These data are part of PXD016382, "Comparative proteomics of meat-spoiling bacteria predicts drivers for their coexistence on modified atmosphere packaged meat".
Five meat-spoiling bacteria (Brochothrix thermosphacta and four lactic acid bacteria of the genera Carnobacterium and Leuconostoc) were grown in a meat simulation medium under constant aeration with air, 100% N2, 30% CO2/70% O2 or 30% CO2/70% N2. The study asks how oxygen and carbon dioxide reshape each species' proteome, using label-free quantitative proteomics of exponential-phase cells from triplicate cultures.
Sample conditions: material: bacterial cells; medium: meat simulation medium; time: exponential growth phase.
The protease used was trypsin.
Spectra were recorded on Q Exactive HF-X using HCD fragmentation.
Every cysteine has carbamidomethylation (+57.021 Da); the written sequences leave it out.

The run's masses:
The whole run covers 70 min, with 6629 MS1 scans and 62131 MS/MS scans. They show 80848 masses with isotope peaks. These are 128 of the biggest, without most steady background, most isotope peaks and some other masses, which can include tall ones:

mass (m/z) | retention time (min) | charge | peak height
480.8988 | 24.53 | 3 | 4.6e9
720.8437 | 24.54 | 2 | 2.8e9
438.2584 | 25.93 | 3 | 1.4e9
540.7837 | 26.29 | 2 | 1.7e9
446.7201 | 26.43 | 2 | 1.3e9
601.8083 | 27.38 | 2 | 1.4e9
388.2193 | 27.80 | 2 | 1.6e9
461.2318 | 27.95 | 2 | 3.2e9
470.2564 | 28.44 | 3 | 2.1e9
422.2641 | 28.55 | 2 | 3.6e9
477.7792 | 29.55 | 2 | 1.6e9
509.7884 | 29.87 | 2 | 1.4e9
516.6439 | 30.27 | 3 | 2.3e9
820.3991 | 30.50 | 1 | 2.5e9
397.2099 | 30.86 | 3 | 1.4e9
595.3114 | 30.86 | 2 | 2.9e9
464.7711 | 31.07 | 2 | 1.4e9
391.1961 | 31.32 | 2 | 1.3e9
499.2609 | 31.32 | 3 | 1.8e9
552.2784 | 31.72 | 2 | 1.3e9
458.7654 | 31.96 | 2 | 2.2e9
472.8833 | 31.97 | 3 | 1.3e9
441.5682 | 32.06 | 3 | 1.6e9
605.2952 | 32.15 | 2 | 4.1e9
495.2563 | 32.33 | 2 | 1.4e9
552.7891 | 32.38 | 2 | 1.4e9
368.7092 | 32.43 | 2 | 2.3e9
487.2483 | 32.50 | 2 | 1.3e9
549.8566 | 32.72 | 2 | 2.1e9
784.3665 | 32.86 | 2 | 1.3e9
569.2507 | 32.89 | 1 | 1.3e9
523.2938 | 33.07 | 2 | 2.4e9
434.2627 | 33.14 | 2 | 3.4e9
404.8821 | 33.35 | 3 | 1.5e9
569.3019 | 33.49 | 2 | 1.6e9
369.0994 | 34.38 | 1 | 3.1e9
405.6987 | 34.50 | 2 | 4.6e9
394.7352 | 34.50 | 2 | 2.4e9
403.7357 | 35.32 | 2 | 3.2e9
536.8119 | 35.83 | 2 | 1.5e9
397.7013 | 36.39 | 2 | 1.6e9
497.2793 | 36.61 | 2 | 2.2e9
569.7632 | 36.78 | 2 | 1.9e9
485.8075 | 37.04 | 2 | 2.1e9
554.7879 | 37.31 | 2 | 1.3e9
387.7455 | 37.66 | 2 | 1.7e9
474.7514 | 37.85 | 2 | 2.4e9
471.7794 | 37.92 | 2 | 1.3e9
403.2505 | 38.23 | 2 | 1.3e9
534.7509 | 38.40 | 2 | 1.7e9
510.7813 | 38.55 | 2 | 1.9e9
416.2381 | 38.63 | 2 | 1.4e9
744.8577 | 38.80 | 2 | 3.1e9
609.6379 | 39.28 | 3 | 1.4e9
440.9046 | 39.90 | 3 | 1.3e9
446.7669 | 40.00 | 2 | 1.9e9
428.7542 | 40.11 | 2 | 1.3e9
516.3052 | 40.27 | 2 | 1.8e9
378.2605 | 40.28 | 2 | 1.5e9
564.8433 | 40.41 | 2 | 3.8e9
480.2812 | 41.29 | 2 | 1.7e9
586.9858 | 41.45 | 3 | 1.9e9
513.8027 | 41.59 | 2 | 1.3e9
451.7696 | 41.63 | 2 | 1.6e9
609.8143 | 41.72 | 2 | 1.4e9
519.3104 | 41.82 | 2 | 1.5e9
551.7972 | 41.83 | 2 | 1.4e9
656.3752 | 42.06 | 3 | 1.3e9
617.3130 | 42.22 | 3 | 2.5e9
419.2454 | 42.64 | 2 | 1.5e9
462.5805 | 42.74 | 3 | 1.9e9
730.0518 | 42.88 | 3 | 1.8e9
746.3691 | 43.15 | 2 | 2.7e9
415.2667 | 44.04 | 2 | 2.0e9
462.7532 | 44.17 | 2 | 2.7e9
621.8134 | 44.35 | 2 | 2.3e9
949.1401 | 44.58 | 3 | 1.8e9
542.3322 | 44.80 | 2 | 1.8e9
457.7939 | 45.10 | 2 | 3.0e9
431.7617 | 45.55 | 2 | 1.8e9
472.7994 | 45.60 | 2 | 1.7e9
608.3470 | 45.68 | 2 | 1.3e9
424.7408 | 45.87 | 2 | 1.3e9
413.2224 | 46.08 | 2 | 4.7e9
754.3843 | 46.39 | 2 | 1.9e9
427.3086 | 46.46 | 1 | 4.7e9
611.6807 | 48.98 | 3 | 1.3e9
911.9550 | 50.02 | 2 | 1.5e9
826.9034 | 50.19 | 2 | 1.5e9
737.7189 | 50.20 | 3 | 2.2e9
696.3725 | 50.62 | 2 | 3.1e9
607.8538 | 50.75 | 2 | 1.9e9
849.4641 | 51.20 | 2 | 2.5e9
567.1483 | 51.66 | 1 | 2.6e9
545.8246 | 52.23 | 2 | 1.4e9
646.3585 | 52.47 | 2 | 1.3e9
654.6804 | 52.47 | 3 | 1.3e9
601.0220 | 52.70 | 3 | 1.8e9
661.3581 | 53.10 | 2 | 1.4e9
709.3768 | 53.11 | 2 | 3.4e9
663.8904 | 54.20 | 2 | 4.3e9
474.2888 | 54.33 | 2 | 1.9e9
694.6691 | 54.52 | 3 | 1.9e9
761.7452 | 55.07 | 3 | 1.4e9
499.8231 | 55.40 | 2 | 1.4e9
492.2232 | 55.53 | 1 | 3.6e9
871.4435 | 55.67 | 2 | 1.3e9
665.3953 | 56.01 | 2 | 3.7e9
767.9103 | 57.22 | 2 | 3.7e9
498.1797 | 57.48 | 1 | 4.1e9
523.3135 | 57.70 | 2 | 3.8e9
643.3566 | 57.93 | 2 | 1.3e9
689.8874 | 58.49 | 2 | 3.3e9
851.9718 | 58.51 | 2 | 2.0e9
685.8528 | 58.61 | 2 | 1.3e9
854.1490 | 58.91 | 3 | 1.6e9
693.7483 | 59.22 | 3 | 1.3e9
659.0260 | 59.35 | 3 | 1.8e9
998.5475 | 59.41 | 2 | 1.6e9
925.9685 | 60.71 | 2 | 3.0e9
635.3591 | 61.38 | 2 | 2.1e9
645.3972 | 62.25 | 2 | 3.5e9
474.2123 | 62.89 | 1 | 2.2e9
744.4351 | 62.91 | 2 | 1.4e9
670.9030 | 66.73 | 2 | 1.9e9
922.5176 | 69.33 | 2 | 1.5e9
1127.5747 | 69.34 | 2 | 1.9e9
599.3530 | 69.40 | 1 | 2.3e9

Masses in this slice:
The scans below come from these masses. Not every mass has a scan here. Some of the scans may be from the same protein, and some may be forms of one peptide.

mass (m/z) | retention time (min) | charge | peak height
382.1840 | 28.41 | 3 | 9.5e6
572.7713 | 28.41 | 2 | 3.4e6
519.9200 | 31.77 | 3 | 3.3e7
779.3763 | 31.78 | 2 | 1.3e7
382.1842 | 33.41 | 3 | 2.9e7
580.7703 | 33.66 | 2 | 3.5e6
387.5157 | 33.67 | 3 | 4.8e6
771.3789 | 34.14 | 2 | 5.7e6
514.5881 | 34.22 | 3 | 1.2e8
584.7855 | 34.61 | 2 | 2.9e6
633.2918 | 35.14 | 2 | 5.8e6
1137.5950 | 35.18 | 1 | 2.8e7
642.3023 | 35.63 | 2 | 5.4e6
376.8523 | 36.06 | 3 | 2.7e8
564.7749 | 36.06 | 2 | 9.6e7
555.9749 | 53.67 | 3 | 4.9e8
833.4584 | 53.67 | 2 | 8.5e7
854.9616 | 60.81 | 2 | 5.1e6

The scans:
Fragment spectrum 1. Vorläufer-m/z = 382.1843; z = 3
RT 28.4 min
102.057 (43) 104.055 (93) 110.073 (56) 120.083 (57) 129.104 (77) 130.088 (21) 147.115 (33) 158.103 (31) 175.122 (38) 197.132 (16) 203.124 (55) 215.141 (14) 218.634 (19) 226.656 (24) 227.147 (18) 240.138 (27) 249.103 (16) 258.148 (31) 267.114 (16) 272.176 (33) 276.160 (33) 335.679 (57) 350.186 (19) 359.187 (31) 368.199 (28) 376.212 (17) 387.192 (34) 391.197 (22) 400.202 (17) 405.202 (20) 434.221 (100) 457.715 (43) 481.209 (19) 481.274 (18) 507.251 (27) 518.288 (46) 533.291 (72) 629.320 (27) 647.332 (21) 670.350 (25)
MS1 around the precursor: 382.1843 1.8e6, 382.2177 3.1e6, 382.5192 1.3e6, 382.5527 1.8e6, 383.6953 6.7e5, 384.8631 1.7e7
What it could be: {"MVDEHVGW(+15.99)R": 0.75}
Peak labels:
175.122: y1+
434.221: y3+
533.291: y4+
670.350: y5+
335.679: y5++
400.202: y6++
457.715: y7++
507.251: y8++
359.187: y2-H2O+
391.197: y6-H2O++
203.124: a2+
249.103: EH-H2O internal
267.114: EH internal
481.209: VDEH internal
102.057: immonium E
104.055: immonium M
110.073: immonium H

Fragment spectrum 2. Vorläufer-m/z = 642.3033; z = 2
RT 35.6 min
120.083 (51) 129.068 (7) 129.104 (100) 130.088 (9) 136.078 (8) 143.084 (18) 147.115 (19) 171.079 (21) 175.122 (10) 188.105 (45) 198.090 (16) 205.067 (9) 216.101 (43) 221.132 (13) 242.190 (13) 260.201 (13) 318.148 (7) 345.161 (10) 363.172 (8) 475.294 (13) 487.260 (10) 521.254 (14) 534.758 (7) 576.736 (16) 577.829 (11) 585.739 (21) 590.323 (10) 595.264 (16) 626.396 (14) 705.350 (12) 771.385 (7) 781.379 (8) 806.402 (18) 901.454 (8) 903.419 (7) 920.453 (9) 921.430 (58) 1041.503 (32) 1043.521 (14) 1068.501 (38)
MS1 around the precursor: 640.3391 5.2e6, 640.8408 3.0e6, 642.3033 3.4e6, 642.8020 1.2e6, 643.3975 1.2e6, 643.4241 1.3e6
What it could be: {"NTFN(+0.98)TDDTNLK": 0.99}
Peak labels:
147.115: y1+
260.201: y2+
475.294: y4+
590.323: y5+
705.350: y6+
806.402: y7+
921.430: y8+
1068.501: y9+
534.758: y9++
216.101: b2+
363.172: b3+
129.104: y1-H2O+
130.088: y1-NH3+
242.190: y2-H2O+
903.419: y8-H2O+
198.090: b2-H2O+
345.161: b3-H2O+
188.105: a2+
120.083: immonium F

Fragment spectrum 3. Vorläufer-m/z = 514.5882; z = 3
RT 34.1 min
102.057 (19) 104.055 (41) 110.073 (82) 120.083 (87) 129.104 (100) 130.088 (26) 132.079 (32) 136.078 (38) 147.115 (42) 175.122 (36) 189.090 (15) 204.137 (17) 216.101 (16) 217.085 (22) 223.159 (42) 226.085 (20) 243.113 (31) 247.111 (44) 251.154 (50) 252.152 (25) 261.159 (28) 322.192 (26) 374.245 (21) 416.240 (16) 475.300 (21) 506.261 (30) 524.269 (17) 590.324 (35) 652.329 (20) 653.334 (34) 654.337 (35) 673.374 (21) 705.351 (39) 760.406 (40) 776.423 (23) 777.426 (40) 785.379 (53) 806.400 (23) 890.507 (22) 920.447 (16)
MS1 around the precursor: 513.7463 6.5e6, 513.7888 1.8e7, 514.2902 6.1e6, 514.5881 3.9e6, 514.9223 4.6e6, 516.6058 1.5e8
Relative to scan 2, the neutral mass is about 258.15 Da heavier. The peaks in common include that scan's y1+, y5+, y6+ and y7+.
What it could be: {"MKNTFNTDDTNLK": 0.99}
Peak labels:
147.115: y1+
374.245: y3+
590.324: y5+
705.351: y6+
806.400: y7+
920.447: y8+
129.104: y1-H2O+
130.088: y1-NH3+
104.055: immonium M
120.083: immonium F

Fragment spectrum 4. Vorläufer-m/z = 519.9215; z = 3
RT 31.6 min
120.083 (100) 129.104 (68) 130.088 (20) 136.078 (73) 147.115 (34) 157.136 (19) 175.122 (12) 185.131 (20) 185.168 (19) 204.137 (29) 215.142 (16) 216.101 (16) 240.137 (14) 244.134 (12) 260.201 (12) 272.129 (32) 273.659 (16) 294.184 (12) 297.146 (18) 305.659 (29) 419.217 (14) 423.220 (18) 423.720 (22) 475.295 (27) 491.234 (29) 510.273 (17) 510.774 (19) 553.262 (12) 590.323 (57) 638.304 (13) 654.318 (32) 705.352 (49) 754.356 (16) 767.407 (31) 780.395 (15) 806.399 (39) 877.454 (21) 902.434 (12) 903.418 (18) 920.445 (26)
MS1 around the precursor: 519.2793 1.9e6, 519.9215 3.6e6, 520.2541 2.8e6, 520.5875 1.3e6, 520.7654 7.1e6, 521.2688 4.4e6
Against scan 3, this peptide measures about 16.00 Da heavier. The peaks in common include scan 3's y1+, y5+, y6+, y7+ and y8+.
What it could be: {"M(+15.99)KNTFNTDDTNLK": 0.99}
Peak labels:
147.115: y1+
260.201: y2+
475.295: y4+
590.323: y5+
705.352: y6+
806.399: y7+
920.445: y8+
491.234: b4+
638.304: b5+
129.104: y1-H2O+
130.088: y1-NH3+
902.434: y8-H2O+
903.418: y8-NH3+
216.101: NT internal
120.083: immonium F

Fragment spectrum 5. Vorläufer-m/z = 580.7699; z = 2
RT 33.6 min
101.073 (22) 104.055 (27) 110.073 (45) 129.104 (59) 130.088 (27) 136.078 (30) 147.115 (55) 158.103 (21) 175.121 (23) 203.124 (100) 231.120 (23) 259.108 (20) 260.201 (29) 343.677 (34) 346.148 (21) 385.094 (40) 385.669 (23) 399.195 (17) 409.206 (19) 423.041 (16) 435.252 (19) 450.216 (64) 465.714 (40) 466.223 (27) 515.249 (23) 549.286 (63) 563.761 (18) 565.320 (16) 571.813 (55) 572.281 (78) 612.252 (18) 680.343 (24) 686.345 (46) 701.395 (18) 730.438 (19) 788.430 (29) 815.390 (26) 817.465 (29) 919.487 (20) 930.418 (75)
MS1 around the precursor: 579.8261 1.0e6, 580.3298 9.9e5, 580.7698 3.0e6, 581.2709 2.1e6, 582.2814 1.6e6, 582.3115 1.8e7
What it could be: {"MVDEHVGW(+31.99)R": 0.90}
Peak labels:
175.121: y1+
450.216: y3+
549.286: y4+
686.345: y5+
343.677: y5++
815.390: y6+
930.418: y7+
465.714: y7++
515.249: y8++
231.120: b2+
346.148: b3+
612.252: b5+
399.195: y6-H2O++
203.124: a2+
104.055: immonium M
110.073: immonium H

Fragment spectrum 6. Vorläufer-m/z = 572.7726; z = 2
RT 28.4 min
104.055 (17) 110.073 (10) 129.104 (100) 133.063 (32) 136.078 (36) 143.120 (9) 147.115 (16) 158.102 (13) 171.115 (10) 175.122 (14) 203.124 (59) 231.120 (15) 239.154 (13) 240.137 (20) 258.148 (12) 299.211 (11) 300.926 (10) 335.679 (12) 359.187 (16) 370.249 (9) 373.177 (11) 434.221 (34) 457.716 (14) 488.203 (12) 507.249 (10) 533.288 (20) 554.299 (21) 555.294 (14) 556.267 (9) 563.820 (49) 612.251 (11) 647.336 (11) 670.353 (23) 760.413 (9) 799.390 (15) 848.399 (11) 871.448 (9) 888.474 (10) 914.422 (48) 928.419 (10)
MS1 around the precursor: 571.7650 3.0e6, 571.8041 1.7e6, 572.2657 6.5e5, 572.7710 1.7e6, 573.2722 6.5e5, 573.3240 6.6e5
Compared with scan 5, the neutral mass is about 15.99 Da lighter. Recurring here: scan 5's b2+, b5+ and y1+. Moved by the same mass, divided by the ion's charge: that scan's y3+ to 434.221, y4+ to 533.288, y5+ to 670.353, y5++ to 335.679, y6+ to 799.390.
What it could be: {"MVDEHVGW(+15.99)R": 0.75}
Peak labels:
175.122: y1+
434.221: y3+
533.288: y4+
670.353: y5+
335.679: y5++
799.390: y6+
914.422: y7+
457.716: y7++
507.249: y8++
231.120: b2+
612.251: b5+
359.187: y2-H2O+
203.124: a2+
104.055: immonium M
110.073: immonium H

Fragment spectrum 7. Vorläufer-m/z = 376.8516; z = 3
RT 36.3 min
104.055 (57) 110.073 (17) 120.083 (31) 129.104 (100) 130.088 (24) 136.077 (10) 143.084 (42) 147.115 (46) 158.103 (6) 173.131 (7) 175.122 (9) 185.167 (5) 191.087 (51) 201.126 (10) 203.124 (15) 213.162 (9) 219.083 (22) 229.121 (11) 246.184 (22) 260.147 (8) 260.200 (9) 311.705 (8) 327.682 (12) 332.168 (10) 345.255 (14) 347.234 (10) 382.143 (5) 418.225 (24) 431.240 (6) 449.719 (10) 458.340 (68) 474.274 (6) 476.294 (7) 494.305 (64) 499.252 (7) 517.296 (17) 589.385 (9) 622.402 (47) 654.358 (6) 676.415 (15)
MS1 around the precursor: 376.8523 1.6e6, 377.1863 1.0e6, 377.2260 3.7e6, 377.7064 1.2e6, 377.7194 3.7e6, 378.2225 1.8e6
Compared with scan 5, the neutral mass is about 31.99 Da lighter. Shared peaks include scan 5's y1+. Moved by the same mass, divided by the ion's charge: that scan's y3+ to 418.225, y4+ to 517.296, y5+ to 654.358, y5++ to 327.682, y7++ to 449.719.
What it could be: {"MVDEHVGWR": 0.99}
Peak labels:
175.122: y1+
418.225: y3+
517.296: y4+
654.358: y5+
327.682: y5++
449.719: y7++
499.252: y8++
203.124: a2+
382.143: DEH internal
104.055: immonium M
110.073: immonium H

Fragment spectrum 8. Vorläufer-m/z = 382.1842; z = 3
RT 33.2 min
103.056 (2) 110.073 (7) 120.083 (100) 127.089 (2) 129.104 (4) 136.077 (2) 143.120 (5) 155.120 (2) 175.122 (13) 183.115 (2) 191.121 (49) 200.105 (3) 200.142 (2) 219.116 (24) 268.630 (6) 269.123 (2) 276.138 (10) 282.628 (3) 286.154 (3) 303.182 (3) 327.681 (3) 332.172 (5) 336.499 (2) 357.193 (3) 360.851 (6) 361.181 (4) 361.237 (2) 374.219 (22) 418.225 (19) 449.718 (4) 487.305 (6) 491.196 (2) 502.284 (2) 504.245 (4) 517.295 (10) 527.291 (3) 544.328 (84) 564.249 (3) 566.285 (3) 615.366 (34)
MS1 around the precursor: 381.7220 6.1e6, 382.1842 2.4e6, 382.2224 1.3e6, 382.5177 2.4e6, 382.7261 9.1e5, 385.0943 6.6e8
Against scan 7, the neutral mass is about 16.00 Da heavier. Shared peaks include scan 7's y1+, y3+, y4+, y5++ and y7++.
What it could be: {"M(+15.99)VDEHVGWR": 0.99}
Peak labels:
175.122: y1+
418.225: y3+
517.295: y4+
327.681: y5++
449.718: y7++
183.115: b2-CH4SO+
564.249: b5-CH4SO+
219.116: a2+
360.851: precursor-CH4SO+++
110.073: immonium H
Likely also present: FAGIAQR, charge 2, m/z 381.72; its peaks: b3+ 276.138, y2+ 303.182, y3+ 374.219, y4+ 487.305, y5+ 544.328, y6+ 615.366

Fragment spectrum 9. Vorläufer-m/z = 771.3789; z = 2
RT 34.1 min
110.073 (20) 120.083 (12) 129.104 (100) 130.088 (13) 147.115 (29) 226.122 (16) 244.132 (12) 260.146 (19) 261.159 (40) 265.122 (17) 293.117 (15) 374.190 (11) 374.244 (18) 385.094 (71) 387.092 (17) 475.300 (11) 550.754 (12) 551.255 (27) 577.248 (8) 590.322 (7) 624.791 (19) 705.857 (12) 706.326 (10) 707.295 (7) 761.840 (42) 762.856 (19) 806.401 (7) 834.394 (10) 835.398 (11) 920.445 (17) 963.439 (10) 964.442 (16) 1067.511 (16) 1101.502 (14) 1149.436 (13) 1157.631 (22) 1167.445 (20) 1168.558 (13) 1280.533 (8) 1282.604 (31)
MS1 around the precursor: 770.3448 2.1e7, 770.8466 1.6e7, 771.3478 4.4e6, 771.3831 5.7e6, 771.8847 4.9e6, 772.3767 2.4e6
Same neutral mass as scan 3, at another charge and at about the same time. Recurring here: that scan's y1+, y3+, y5+, y7+ and y8+.
What it could be: {"MKNTFNTDDTNLK": 0.95}
Peak labels:
147.115: y1+
374.244: y3+
590.322: y5+
806.401: y7+
920.445: y8+
1067.511: y9+
1168.558: y10+
1282.604: y11+
705.857: y12++
260.146: b2+
374.190: b3+
129.104: y1-H2O+
130.088: y1-NH3+
762.856: precursor-NH3++
120.083: immonium F

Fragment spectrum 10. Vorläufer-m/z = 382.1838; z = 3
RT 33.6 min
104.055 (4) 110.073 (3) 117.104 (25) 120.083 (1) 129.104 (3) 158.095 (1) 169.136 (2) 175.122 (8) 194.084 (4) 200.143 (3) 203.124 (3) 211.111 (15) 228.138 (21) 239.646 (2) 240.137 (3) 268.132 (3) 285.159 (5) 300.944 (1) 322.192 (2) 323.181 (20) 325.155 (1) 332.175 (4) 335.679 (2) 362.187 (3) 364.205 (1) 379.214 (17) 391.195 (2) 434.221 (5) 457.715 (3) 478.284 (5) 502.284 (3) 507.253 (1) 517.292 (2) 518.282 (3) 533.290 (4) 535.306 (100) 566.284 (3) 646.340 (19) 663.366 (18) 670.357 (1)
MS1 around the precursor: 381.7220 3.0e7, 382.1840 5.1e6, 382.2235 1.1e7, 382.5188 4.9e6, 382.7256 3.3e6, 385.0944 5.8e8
What it could be: {"MVDEHVGW(+15.99)R": 0.40}
Peak labels:
175.122: y1+
434.221: y3+
533.290: y4+
670.357: y5+
335.679: y5++
457.715: y7++
507.253: y8++
158.095: y1-NH3+
391.195: y6-H2O++
203.124: a2+
104.055: immonium M
110.073: immonium H

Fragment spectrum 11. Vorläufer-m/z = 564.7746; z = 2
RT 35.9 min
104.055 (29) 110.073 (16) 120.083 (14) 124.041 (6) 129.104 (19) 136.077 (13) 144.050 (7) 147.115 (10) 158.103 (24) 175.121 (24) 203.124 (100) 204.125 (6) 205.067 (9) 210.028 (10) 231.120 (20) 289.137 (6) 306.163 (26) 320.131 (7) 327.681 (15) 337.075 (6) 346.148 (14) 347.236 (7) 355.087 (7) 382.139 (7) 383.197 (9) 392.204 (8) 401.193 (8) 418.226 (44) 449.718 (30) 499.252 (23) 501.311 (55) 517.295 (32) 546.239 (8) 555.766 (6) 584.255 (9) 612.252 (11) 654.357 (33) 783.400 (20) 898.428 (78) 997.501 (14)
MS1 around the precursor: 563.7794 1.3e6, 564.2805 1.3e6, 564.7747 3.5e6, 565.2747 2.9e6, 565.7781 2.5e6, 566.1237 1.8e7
The same neutral mass as scan 7, at another charge and at about the same time. The peaks in common include that scan's y1+, y3+, y4+, y5+, y5++, y7++ and y8++.
What it could be: {"MVDEHVGWR": 0.99}
Peak labels:
175.121: y1+
418.226: y3+
517.295: y4+
654.357: y5+
327.681: y5++
783.400: y6+
392.204: y6++
898.428: y7+
449.718: y7++
997.501: y8+
499.252: y8++
231.120: b2+
346.148: b3+
612.252: b5+
383.197: y6-H2O++
203.124: a2+
584.255: a5+
555.766: precursor-H2O++
382.139: DEH internal
104.055: immonium M
110.073: immonium H
204.125: a2+ isotope

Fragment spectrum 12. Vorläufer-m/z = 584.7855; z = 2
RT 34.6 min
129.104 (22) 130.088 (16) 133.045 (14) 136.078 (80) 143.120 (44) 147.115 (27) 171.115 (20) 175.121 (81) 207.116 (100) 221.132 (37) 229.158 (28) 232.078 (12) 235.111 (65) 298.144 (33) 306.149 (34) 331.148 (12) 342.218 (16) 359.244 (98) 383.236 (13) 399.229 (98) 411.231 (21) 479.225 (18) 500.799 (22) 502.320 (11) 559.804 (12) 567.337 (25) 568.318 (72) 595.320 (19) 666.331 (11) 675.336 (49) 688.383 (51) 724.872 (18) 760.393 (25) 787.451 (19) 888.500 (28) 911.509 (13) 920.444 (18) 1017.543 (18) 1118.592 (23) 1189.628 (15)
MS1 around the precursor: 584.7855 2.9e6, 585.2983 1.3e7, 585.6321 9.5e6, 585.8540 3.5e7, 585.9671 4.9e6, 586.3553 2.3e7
What it could be: {"TFNTDDTNLK": 0.55}
Peak labels:
147.115: y1+
920.444: y8+
130.088: y1-NH3+
221.132: a2+

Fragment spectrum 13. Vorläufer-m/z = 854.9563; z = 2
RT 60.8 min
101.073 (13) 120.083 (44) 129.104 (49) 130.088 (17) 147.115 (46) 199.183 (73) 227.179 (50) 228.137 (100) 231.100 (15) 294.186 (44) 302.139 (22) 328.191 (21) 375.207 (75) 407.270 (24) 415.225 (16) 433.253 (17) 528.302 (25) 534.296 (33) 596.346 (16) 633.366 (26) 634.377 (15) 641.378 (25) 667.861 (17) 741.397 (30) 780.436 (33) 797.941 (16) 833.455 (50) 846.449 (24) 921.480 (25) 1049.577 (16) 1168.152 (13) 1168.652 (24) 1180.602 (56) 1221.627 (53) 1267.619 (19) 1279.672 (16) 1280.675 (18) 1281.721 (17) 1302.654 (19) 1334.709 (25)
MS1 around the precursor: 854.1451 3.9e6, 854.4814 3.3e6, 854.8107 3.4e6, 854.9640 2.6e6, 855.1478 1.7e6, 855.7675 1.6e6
What it could be: {"(+43.01)-ALFLGDKGENVDLFK": 0.85}
Peak labels:
147.115: y1+
294.186: y2+
407.270: y3+
921.480: y8+
1049.577: y9+
1221.627: y11+
1334.709: y12+
667.861: y12++
741.397: y13++
797.941: y14++
228.137: b2+
375.207: b3+
1302.654: b12+
129.104: y1-H2O+
130.088: y1-NH3+
846.449: precursor-NH3++
328.191: VDL internal
120.083: immonium F

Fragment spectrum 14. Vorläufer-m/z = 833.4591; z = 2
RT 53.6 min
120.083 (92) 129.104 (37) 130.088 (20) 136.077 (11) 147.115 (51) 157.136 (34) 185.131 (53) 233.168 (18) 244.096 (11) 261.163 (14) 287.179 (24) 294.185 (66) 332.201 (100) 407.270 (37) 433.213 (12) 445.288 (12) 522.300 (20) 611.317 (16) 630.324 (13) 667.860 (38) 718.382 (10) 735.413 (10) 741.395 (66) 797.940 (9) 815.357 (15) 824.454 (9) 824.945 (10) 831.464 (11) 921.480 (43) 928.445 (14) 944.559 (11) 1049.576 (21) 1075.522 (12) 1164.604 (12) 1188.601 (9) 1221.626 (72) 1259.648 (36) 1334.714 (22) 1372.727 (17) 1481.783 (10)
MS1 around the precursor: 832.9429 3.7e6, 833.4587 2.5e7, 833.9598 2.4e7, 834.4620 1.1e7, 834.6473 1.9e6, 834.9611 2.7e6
Compared with scan 13, the neutral mass is about 42.99 Da lighter. The peaks in common include scan 13's y3+, y8+, y9+, y11+, y12+, y12++, y13++ and y14++. Shifted by that mass: scan 13's b12+ to 1259.648.
What it could be: {"ALFLGDKGENVDLFK": 0.99}
Peak labels:
147.115: y1+
294.185: y2+
407.270: y3+
522.300: y4+
735.413: y6+
921.480: y8+
1049.576: y9+
1164.604: y10+
1221.626: y11+
611.317: y11++
1334.714: y12+
667.860: y12++
1481.783: y13+
741.395: y13++
797.940: y14++
185.131: b2+
332.201: b3+
445.288: b4+
1259.648: b12+
630.324: b12++
1372.727: b13+
129.104: y1-H2O+
130.088: y1-NH3+
718.382: y6-NH3+
157.136: a2+
824.454: precursor-H2O++
824.945: precursor-NH3++
233.168: LF-CO internal
244.096: EN internal
261.163: LF internal
433.213: FLGD internal
120.083: immonium F

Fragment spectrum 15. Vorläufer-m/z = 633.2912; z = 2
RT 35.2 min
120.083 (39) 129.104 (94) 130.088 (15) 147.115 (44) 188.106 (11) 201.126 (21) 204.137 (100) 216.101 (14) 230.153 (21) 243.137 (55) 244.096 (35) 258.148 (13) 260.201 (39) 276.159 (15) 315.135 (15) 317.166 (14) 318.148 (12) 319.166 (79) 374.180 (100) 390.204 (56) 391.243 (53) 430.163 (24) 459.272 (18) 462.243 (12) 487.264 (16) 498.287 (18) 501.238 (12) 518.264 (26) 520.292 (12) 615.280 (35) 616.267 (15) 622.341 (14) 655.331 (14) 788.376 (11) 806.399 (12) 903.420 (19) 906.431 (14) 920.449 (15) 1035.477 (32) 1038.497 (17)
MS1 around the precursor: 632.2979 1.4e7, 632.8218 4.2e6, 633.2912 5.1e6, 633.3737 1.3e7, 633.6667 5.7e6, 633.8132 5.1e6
Compared with scan 2, this peptide measures about 18.02 Da lighter. Shared peaks include that scan's b2+, y1+, y2+ and y7+. Shifted by that mass: scan 2's y8+ to 903.420.
What it could be: {"NTFN(-17.03)TDDTNLK": 0.60, "N(-17.03)TFNTDDTNLK": 0.05}
Peak labels for the first candidate:
147.115: y1+
260.201: y2+
806.399: y7+
903.420: y8+
216.101: b2+
129.104: y1-H2O+
130.088: y1-NH3+
188.106: a2+
120.083: immonium F

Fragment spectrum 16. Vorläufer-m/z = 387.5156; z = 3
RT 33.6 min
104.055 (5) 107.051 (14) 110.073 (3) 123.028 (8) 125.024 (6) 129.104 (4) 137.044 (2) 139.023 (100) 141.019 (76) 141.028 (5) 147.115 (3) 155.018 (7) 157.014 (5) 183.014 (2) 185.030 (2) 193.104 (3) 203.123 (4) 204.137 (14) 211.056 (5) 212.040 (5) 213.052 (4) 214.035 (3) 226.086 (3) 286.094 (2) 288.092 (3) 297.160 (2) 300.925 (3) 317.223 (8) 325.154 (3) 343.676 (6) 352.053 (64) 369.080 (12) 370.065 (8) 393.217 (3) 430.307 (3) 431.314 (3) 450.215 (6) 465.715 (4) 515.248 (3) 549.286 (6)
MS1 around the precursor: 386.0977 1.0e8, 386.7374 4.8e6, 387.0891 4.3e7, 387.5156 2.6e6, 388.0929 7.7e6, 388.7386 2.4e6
What it could be: {"MVDEHVGW(+31.99)R": 0.40}
Peak labels:
450.215: y3+
549.286: y4+
343.676: y5++
465.715: y7++
515.248: y8++
203.123: a2+
104.055: immonium M
110.073: immonium H

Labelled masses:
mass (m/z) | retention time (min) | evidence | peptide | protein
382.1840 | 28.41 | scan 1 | MVDEHVGW(+15.99)R (uncertain) | tdc, if the peptide is right
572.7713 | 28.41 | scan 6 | MVDEHVGW(+15.99)R (uncertain) | tdc, if the peptide is right
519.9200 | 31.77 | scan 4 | M(+15.99)KNTFNTDDTNLK | tdc
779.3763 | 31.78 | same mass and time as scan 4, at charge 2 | M(+15.99)KNTFNTDDTNLK | tdc
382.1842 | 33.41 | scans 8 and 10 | M(+15.99)VDEHVGWR | tdc
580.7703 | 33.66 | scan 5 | MVDEHVGW(+31.99)R | tdc
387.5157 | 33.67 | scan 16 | MVDEHVGW(+31.99)R (only a guess) | tdc, if the peptide is right
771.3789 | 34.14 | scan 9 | MKNTFNTDDTNLK | tdc
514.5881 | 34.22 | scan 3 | MKNTFNTDDTNLK | tdc
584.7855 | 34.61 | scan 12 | TFNTDDTNLK (uncertain) | tdc, if the peptide is right
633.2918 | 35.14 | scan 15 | NTFN(-17.03)TDDTNLK (uncertain) | tdc, if the peptide is right
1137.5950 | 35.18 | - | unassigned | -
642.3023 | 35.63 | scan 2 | NTFN(+0.98)TDDTNLK | tdc
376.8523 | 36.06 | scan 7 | MVDEHVGWR | tdc
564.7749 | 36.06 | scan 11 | MVDEHVGWR | tdc
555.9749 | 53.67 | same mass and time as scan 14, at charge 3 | ALFLGDKGENVDLFK | tdc
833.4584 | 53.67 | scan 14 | ALFLGDKGENVDLFK | tdc
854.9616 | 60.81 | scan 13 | (+43.01)-ALFLGDKGENVDLFK | tdc

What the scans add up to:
- Scans 2, 3, 4, 5, 7, 8, 9, 11, 13 and 14: 4 peptides of Tyrosine decarboxylase (tdc, A0AAW9K3Z8). These scans cover residues 1-28 and 34-42 of its 618 residues. Scans 1, 6, 10, 12, 15 and 16 may belong here too.